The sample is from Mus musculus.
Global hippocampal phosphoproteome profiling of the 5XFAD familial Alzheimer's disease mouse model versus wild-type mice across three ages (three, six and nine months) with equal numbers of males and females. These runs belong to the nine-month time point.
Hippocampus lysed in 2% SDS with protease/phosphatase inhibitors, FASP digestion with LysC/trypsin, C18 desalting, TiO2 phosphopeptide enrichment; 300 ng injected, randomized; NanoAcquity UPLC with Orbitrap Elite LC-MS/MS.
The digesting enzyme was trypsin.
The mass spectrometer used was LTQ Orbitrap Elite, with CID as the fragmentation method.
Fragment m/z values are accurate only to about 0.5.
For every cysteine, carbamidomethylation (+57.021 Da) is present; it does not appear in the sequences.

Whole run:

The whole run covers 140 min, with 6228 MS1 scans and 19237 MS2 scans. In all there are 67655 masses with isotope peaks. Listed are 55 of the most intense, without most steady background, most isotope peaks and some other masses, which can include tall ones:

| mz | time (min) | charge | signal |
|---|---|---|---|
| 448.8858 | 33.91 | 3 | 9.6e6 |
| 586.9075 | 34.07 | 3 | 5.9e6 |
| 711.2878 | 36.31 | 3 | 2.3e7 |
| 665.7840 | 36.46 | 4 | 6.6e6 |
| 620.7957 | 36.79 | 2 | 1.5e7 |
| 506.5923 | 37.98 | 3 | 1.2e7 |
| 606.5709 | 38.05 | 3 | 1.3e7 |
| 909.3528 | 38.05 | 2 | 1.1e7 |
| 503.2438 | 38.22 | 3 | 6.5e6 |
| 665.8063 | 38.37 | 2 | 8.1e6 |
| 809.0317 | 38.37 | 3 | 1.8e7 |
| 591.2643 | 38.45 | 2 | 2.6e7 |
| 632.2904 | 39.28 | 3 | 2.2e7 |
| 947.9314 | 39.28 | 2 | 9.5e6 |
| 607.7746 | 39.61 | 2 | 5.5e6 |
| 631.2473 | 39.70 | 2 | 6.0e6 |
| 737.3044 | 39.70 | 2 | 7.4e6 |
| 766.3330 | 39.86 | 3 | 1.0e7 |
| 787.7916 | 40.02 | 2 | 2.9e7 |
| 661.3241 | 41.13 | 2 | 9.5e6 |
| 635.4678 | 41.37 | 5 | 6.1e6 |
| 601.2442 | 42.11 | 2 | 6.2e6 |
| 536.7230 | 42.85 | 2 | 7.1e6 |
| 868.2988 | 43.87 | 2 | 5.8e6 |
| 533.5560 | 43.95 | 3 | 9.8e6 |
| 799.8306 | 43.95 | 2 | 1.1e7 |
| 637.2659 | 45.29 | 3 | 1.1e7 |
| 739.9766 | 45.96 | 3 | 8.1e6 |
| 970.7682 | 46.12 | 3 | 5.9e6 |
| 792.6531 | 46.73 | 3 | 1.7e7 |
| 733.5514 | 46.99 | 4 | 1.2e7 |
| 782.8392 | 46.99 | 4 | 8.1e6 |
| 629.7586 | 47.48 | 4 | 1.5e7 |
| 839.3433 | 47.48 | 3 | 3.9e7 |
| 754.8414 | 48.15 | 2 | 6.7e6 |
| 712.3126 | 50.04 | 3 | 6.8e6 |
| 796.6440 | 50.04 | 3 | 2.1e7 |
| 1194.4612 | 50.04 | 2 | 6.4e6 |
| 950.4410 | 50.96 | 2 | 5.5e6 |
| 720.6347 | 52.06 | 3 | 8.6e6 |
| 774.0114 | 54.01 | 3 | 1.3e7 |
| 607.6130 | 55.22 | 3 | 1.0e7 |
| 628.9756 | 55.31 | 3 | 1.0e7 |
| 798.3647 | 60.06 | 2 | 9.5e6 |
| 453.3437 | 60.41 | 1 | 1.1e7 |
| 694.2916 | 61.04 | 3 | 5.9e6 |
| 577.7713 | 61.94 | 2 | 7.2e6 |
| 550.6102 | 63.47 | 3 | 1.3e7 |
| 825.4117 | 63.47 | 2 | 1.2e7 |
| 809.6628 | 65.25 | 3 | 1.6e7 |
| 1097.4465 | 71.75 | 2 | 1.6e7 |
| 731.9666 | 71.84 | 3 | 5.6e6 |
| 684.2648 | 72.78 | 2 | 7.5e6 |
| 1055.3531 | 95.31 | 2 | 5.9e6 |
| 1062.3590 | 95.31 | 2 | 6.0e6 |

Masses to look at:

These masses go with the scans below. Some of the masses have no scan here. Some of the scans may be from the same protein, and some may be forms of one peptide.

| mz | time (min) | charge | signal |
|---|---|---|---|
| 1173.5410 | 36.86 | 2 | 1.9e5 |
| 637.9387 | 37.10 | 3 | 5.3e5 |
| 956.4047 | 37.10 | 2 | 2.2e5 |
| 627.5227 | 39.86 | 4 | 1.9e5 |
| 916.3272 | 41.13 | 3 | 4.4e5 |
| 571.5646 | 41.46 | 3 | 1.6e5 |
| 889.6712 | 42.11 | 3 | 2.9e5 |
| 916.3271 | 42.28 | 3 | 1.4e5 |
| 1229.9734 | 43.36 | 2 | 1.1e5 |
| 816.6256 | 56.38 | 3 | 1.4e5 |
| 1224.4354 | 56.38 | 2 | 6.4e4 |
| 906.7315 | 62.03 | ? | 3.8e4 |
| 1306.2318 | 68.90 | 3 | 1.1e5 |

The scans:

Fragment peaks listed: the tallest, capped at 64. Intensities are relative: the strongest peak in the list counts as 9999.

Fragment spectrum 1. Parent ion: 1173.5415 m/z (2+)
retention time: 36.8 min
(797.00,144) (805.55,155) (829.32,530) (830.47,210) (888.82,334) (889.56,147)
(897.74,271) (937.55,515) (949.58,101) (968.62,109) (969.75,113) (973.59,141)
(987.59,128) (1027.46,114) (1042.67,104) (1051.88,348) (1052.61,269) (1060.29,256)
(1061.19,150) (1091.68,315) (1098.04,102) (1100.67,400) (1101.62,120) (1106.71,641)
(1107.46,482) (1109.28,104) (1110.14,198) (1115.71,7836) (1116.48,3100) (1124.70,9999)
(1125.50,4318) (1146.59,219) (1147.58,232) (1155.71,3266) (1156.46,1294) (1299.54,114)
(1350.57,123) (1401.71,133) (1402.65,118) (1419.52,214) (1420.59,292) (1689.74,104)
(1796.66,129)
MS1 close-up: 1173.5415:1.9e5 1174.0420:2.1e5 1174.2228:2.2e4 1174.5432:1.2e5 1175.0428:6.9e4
Marked peaks: [(829.32, "y7"), (937.55, "y17++"), (1060.29, "y21-H3PO4++"), (1419.52, "b15-H3PO4"), (1124.70, "precursor-H3PO4++"), (830.47, "y7 M+1")]
Interpretation: ENSAAPSPGRPQSAS[+79.9663]PAKEEQK, toss-up; ENSAAPS[+79.9663]PGRPQSASPAKEEQK, long shot
The peaks do not settle the modification site.

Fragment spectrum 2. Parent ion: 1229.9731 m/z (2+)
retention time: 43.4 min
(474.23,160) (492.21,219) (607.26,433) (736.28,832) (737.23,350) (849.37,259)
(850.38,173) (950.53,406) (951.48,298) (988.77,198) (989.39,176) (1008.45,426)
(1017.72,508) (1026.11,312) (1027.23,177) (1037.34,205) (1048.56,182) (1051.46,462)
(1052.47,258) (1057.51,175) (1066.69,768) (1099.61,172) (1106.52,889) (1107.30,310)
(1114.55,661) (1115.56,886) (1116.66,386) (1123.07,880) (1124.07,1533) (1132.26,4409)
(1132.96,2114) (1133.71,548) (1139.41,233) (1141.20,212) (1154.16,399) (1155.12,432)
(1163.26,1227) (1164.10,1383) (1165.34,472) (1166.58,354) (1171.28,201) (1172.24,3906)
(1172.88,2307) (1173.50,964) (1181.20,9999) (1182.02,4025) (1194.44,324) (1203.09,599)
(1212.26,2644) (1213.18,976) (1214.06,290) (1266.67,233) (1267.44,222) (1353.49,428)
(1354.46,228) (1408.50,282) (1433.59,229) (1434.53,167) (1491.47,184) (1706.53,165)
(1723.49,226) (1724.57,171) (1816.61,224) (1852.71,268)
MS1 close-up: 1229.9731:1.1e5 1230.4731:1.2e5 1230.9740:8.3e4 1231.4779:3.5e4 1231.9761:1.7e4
Marked peaks: [(492.21, "y4"), (607.26, "y5"), (736.28, "y6"), (849.37, "y7"), (950.53, "y8"), (1051.46, "y9"), (1266.67, "y11"), (1353.49, "y12"), (1816.61, "y15"), (1037.34, "y17++"), (1115.56, "y19++"), (1172.88, "y20++"), (1408.50, "b12"), (1723.49, "b15"), (1852.71, "b16"), (474.23, "y4-H2O"), (1124.07, "y20-H3PO4++"), (1164.10, "y20-H2O++"), (1008.45, "b9-H3PO4"), (1491.47, "b13-H2O"), (1181.20, "precursor-H3PO4++"), (737.23, "y6 M+1"), (850.38, "y7 M+1"), (951.48, "y8 M+1"), (1052.47, "y9 M+1"), (1354.46, "y12 M+1"), (1724.57, "b15 M+1")]
Interpretation: NDGVKES[+79.9663]S[+79.9663]ESTNTTIEDEDTK, toss-up; NDGVKES[+79.9663]SES[+79.9663]TNTTIEDEDTK, long shot; NDGVKESS[+79.9663]ES[+79.9663]TNTTIEDEDTK, long shot
The peaks do not settle the modification site.

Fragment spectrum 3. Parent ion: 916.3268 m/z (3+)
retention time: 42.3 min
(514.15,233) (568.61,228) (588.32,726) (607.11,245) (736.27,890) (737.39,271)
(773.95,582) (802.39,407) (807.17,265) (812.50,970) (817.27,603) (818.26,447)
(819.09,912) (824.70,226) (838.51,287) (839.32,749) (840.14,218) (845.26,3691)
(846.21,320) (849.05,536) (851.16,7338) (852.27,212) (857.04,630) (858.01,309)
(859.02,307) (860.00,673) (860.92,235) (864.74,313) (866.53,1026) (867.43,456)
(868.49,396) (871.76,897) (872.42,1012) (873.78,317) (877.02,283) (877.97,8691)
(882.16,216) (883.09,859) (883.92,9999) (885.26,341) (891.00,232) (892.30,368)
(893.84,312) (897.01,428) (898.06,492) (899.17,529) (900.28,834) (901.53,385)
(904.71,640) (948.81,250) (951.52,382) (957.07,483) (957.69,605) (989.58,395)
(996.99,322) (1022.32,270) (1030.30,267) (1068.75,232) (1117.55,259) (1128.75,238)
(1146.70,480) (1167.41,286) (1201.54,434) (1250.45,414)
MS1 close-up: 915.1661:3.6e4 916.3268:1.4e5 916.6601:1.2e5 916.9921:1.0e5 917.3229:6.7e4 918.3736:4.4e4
Marked peaks: [(736.27, "y6"), (1030.30, "y8"), (514.15, "b5"), (1201.54, "b20-H3PO4++"), (883.92, "precursor-H3PO4+++"), (737.39, "y6 M+1")]
Interpretation: KNDGVKES[+79.9663]S[+79.9663]ES[+79.9663]TNTT[+79.9663]IEDEDTK, long shot; KNDGVKES[+79.9663]S[+79.9663]ES[+79.9663]TNT[+79.9663]TIEDEDTK, long shot; KNDGVKES[+79.9663]S[+79.9663]EST[+79.9663]NTT[+79.9663]IEDEDTK, long shot; KNDGVKES[+79.9663]S[+79.9663]ES[+79.9663]T[+79.9663]NTTIEDEDTK, long shot
The peaks do not settle the modification site.

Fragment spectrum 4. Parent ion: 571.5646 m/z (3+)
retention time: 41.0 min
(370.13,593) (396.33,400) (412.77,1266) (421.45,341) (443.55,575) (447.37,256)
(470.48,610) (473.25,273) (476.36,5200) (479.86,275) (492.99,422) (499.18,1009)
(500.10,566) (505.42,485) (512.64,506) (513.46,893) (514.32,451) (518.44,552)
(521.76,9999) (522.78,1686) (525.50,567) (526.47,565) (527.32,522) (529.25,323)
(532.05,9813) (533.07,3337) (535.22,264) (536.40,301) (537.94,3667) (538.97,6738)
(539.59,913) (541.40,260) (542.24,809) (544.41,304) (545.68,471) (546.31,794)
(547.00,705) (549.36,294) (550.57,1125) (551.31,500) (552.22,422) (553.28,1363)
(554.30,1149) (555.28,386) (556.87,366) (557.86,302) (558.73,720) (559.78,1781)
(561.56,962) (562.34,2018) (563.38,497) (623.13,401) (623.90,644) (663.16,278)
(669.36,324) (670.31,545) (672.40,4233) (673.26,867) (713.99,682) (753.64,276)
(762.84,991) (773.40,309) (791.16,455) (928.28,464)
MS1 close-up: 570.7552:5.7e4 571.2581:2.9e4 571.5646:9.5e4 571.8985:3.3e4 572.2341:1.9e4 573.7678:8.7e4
Marked peaks: [(670.31, "y6"), (412.77, "y8++"), (672.40, "y12++"), (762.84, "y13++"), (537.94, "y14+++"), (370.13, "b3"), (550.57, "b10++"), (396.33, "b7-H3PO4++"), (473.25, "b9-H3PO4++"), (513.46, "b9-H2O++"), (669.36, "b13-H3PO4++"), (538.97, "precursor-H3PO4+++")]
Interpretation: TST[+79.9663]PVRS[+79.9663]PGGSTM[+15.9949]MK, likely; TST[+79.9663]PVRS[+79.9663]PGGSTMM[+15.9949]K, long shot; T[+79.9663]STPVRS[+79.9663]PGGSTM[+15.9949]MK, long shot; TS[+79.9663]TPVRS[+79.9663]PGGSTM[+15.9949]MK, long shot
The peaks do not settle the modification site.

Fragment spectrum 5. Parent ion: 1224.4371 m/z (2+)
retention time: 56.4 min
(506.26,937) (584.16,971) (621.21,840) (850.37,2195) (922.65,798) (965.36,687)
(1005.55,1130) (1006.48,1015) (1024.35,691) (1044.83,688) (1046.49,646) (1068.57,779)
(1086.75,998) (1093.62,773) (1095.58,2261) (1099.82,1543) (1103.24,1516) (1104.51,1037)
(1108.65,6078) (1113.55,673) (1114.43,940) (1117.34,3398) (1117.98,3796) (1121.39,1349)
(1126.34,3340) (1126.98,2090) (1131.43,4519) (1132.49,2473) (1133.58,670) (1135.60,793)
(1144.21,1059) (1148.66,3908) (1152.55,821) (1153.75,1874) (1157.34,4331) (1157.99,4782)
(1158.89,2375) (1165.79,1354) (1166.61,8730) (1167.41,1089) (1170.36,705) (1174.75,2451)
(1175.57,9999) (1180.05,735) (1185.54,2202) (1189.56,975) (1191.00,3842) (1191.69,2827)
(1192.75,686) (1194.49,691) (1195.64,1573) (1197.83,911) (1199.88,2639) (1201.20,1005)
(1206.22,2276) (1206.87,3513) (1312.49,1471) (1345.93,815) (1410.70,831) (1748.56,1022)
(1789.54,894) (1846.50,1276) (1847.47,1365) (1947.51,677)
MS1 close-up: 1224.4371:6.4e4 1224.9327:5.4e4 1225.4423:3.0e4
Marked peaks: [(506.26, "y4"), (621.21, "y5"), (850.37, "y7"), (965.36, "y8"), (1410.70, "y11"), (1789.54, "y14"), (1846.50, "y15"), (1947.51, "y16"), (1095.58, "y18++"), (1114.43, "y9-H2O"), (1131.43, "y10-H3PO4"), (1312.49, "y11-H3PO4"), (1748.56, "y15-H3PO4"), (1046.49, "y18-H3PO4++"), (584.16, "b5-H2O"), (1121.39, "b10-H3PO4"), (1175.57, "precursor-H3PO4++"), (1847.47, "y15 M+1")]
Interpretation: EENQTGPT[+79.9663]TT[+79.9663]PS[+79.9663]DTQDLDMK, toss-up; EENQTGPTT[+79.9663]T[+79.9663]PS[+79.9663]DTQDLDMK, long shot; EENQTGPT[+79.9663]T[+79.9663]TPS[+79.9663]DTQDLDMK, long shot
The peaks do not settle the modification site.

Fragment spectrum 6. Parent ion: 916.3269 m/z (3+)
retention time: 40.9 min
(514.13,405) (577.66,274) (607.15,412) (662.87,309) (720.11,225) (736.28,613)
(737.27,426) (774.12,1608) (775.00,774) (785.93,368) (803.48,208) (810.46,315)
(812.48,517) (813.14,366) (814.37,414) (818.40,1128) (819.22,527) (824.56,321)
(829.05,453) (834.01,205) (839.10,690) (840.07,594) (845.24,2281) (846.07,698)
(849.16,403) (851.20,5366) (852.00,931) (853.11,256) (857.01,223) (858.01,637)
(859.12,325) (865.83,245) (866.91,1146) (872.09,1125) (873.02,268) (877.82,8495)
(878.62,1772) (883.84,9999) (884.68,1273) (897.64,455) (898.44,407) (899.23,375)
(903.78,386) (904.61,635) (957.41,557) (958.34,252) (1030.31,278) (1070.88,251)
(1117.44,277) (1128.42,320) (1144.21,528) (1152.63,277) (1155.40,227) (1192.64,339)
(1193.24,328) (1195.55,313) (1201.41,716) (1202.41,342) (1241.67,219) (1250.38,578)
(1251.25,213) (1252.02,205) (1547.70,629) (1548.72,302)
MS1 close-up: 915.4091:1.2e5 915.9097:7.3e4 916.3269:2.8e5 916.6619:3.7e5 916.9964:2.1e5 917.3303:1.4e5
Marked peaks: [(607.15, "y5"), (736.28, "y6"), (1030.31, "y8"), (1117.44, "y17++"), (1195.55, "y19++"), (514.13, "b5"), (1070.88, "b17++"), (1128.42, "b18++"), (1250.38, "b20++"), (662.87, "b12-H3PO4++"), (810.46, "b14-H3PO4++"), (957.41, "b16-H3PO4++"), (1144.21, "b19-H3PO4++"), (1201.41, "b20-H3PO4++"), (883.84, "precursor-H3PO4+++")]
Interpretation: KNDGVKES[+79.9663]SES[+79.9663]TNT[+79.9663]T[+79.9663]IEDEDTK, long shot; KNDGVKESS[+79.9663]ES[+79.9663]TNT[+79.9663]T[+79.9663]IEDEDTK, long shot; KNDGVKESS[+79.9663]ES[+79.9663]T[+79.9663]NTT[+79.9663]IEDEDTK, long shot; KNDGVKES[+79.9663]SES[+79.9663]T[+79.9663]NTT[+79.9663]IEDEDTK, long shot
The peaks do not settle the modification site.

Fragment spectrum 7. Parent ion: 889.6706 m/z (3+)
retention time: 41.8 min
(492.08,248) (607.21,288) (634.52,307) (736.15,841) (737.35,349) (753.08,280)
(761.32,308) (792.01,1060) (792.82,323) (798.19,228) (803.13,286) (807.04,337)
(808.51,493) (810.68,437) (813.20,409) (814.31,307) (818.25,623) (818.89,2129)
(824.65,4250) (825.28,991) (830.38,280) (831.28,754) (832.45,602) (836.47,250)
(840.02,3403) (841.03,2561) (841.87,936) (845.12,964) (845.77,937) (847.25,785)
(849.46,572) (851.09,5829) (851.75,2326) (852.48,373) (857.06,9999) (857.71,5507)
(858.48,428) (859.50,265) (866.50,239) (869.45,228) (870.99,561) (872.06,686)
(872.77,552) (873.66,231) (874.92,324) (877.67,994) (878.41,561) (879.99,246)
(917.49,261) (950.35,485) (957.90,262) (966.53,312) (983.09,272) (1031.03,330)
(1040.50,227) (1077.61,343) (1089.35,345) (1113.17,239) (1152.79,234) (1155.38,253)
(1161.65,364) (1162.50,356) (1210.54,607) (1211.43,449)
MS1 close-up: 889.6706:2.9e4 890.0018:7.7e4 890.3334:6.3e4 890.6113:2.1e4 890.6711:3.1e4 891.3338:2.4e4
Marked peaks: [(607.21, "y5"), (736.15, "y6"), (849.46, "y7"), (950.35, "y8"), (917.49, "b16-H3PO4++"), (1161.65, "b20-H3PO4++"), (857.06, "precursor-H3PO4+++"), (737.35, "y6 M+1")]
Interpretation: KNDGVKESS[+79.9663]ES[+79.9663]T[+79.9663]NTTIEDEDTK, long shot; KNDGVKES[+79.9663]S[+79.9663]ES[+79.9663]TNTTIEDEDTK, long shot; KNDGVKESS[+79.9663]ES[+79.9663]TNT[+79.9663]TIEDEDTK, long shot; KNDGVKES[+79.9663]SES[+79.9663]T[+79.9663]NTTIEDEDTK, long shot
The peaks do not settle the modification site.

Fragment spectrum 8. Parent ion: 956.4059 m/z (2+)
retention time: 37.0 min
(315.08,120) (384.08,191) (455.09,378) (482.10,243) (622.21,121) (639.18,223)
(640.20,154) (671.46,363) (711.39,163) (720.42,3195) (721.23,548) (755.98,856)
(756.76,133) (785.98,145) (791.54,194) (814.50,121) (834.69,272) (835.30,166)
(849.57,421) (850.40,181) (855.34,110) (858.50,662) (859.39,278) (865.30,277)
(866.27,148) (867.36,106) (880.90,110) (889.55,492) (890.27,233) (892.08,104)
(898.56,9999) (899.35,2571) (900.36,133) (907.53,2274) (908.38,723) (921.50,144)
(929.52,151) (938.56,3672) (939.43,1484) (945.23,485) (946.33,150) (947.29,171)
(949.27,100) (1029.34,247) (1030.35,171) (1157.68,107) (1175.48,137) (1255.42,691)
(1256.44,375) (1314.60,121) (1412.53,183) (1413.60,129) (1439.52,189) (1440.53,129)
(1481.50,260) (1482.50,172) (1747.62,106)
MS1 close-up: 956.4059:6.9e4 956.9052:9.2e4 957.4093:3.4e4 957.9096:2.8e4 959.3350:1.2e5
Marked peaks: [(482.10, "y4"), (865.30, "y8"), (720.42, "y13++"), (755.98, "y14++"), (639.18, "b7-H3PO4"), (1029.34, "b10-H2O"), (1255.42, "b12-NH3"), (907.53, "precursor-H3PO4++"), (866.27, "y8 M+1"), (1256.44, "b12-NH3 M+1")]
Interpretation: ENSAAPS[+79.9663]PGRPQSAS[+79.9663]PAK, very likely; ENSAAPSPGRPQS[+79.9663]AS[+79.9663]PAK, long shot
The peaks do not settle the modification site.

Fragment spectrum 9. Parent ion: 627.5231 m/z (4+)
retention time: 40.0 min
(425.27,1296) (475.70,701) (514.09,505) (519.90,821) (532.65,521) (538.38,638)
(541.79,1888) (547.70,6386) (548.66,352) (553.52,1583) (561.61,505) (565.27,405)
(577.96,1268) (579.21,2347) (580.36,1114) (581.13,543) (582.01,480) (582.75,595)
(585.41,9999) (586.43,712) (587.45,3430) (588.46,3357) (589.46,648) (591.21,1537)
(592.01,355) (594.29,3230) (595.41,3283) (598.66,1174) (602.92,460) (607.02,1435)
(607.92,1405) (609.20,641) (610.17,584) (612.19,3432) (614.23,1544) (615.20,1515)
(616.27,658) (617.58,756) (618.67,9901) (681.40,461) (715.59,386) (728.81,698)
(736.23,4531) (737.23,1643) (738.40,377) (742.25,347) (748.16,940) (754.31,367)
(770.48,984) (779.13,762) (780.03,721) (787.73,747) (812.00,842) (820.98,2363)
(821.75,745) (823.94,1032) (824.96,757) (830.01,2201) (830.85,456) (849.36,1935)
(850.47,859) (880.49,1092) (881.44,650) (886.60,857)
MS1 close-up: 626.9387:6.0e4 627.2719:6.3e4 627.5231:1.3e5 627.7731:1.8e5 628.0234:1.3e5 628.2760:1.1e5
Marked peaks: [(607.02, "y5"), (736.23, "y6"), (849.36, "y7"), (425.27, "y7++"), (830.01, "b15++"), (886.60, "b16++"), (612.19, "b11-H2O++"), (770.48, "b14-H2O++"), (820.98, "b15-H2O++"), (737.23, "y6 M+1"), (850.47, "y7 M+1")]
Interpretation: KNDGVKESSES[+79.9663]TNTTIEDEDTK, long shot; KNDGVKESS[+79.9663]ESTNTTIEDEDTK, long shot; KNDGVKESSEST[+79.9663]NTTIEDEDTK, long shot; KNDGVKES[+79.9663]SESTNTTIEDEDTK, long shot
The peaks do not settle the modification site.

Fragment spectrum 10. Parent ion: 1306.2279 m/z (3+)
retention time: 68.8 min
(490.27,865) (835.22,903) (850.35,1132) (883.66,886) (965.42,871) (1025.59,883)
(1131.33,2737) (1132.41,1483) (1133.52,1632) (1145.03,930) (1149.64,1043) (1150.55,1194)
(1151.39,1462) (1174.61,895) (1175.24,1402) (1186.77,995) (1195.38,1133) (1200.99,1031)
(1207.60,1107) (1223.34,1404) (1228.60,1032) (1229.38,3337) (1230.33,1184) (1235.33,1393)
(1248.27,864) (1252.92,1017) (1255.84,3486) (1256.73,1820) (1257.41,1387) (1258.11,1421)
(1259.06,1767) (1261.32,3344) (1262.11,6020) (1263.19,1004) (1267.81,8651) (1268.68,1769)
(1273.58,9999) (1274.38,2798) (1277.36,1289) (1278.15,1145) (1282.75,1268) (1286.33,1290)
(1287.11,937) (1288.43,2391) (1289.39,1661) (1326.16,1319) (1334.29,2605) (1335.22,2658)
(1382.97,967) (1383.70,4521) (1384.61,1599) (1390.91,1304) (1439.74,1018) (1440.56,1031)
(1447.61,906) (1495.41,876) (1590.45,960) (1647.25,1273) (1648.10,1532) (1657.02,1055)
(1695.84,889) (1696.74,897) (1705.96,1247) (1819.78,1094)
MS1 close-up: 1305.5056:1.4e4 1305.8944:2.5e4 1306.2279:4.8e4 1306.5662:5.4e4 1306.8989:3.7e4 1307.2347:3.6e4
Marked peaks: [(850.35, "y7"), (965.42, "y8"), (1229.38, "y10"), (1382.97, "y24++"), (1439.74, "y25++"), (1647.25, "y30++"), (1151.39, "b12"), (1648.10, "b31++"), (1705.96, "b32++"), (1819.78, "b34++"), (1131.33, "y10-H3PO4"), (490.27, "b5-H2O"), (1133.52, "b12-H2O"), (1334.29, "y24-H3PO4++ or y23++"), (1273.58, "precursor-H3PO4+++"), (1230.33, "y10 M+1")]
Interpretation: EPAPLN[+0.9840]GSAAELPATKEENQTGPTTT[+79.9663]PS[+79.9663]DTQDLDMK isolated at M+1, toss-up; EPAPLNGSAAELPATKEEN[+0.9840]QTGPTTT[+79.9663]PS[+79.9663]DTQDLDMK isolated at M+1, long shot

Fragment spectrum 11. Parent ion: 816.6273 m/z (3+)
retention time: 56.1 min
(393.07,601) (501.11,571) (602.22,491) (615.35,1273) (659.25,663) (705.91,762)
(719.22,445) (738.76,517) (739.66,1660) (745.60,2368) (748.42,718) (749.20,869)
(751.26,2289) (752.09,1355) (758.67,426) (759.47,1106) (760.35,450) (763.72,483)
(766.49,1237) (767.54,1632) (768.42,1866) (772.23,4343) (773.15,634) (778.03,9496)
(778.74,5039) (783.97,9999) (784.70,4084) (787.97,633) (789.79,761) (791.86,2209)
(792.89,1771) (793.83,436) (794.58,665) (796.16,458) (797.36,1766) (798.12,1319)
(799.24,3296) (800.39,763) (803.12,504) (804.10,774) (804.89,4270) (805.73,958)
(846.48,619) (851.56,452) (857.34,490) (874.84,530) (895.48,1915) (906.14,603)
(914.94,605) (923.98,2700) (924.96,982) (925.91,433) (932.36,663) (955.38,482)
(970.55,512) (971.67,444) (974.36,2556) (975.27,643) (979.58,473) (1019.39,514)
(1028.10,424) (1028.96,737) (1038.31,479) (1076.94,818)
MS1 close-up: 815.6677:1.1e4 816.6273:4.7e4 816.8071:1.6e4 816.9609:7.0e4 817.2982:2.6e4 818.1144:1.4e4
Marked peaks: [(393.07, "y3"), (749.20, "y6"), (615.35, "y10++"), (705.91, "y11++"), (895.48, "y14++"), (923.98, "y15++"), (974.36, "y16++"), (501.11, "b4"), (602.22, "b5"), (659.25, "b6"), (857.34, "b8"), (874.84, "y15-H3PO4++"), (979.58, "b17-H3PO4++"), (1076.94, "b18-H2O++"), (783.97, "precursor-H3PO4+++")]
Interpretation: EENQTGPTT[+79.9663]T[+79.9663]PS[+79.9663]DTQDLDMK, long shot; EENQTGPTT[+79.9663]T[+79.9663]PSDT[+79.9663]QDLDMK, long shot; EENQTGPTTT[+79.9663]PS[+79.9663]DT[+79.9663]QDLDMK, long shot; EENQTGPT[+79.9663]TT[+79.9663]PS[+79.9663]DTQDLDMK, long shot
The peaks do not settle the modification site.

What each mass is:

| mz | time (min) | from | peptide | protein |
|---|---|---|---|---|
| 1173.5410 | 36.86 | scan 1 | ENSAAPSPGRPQSAS[+79.9663]PAKEEQK (site uncertain) | Palm |
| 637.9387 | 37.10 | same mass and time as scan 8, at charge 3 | ENSAAPS[+79.9663]PGRPQSAS[+79.9663]PAK (site uncertain) | Palm |
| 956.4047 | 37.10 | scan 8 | ENSAAPS[+79.9663]PGRPQSAS[+79.9663]PAK (site uncertain) | Palm |
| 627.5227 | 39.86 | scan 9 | KNDGVKESSES[+79.9663]TNTTIEDEDTK (site uncertain) | Camk2a |
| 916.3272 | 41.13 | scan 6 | KNDGVKES[+79.9663]SES[+79.9663]TNT[+79.9663]T[+79.9663]IEDEDTK (only a guess) | Camk2a, if the peptide is right |
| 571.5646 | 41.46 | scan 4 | TST[+79.9663]PVRS[+79.9663]PGGSTM[+15.9949]MK (site uncertain) | Palm |
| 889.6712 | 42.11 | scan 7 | KNDGVKESS[+79.9663]ES[+79.9663]T[+79.9663]NTTIEDEDTK (only a guess) | Camk2a, if the peptide is right |
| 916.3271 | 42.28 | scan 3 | KNDGVKES[+79.9663]S[+79.9663]ES[+79.9663]TNTT[+79.9663]IEDEDTK (only a guess) | Camk2a, if the peptide is right |
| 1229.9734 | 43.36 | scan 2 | NDGVKES[+79.9663]S[+79.9663]ESTNTTIEDEDTK (site uncertain) | Camk2a |
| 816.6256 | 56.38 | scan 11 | EENQTGPTT[+79.9663]T[+79.9663]PS[+79.9663]DTQDLDMK (only a guess) | Palm, if the peptide is right |
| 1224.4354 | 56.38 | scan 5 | EENQTGPT[+79.9663]TT[+79.9663]PS[+79.9663]DTQDLDMK (site uncertain) | Palm |
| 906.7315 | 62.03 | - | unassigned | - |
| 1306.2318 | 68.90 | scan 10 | EPAPLN[+0.9840]GSAAELPATKEENQTGPTTT[+79.9663]PS[+79.9663]DTQDLDMK isolated at M+1 (uncertain) | Palm, if the peptide is right |

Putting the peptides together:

- Scans 1, 4, 5 and 8: 4 peptides of Paralemmin-1 (Palm, Q9Z0P4). These scans cover residues 110-131, 151-165 and 354-373 of its 383 residues. Scans 10 and 11 may belong here too.
- Scans 2 and 9: 2 peptides of Calcium/calmodulin-dependent protein kinase type II subunit alpha (Camk2a, P11798). These scans cover residues 323-344 of its 478 residues. Scans 3, 6 and 7 may belong here too.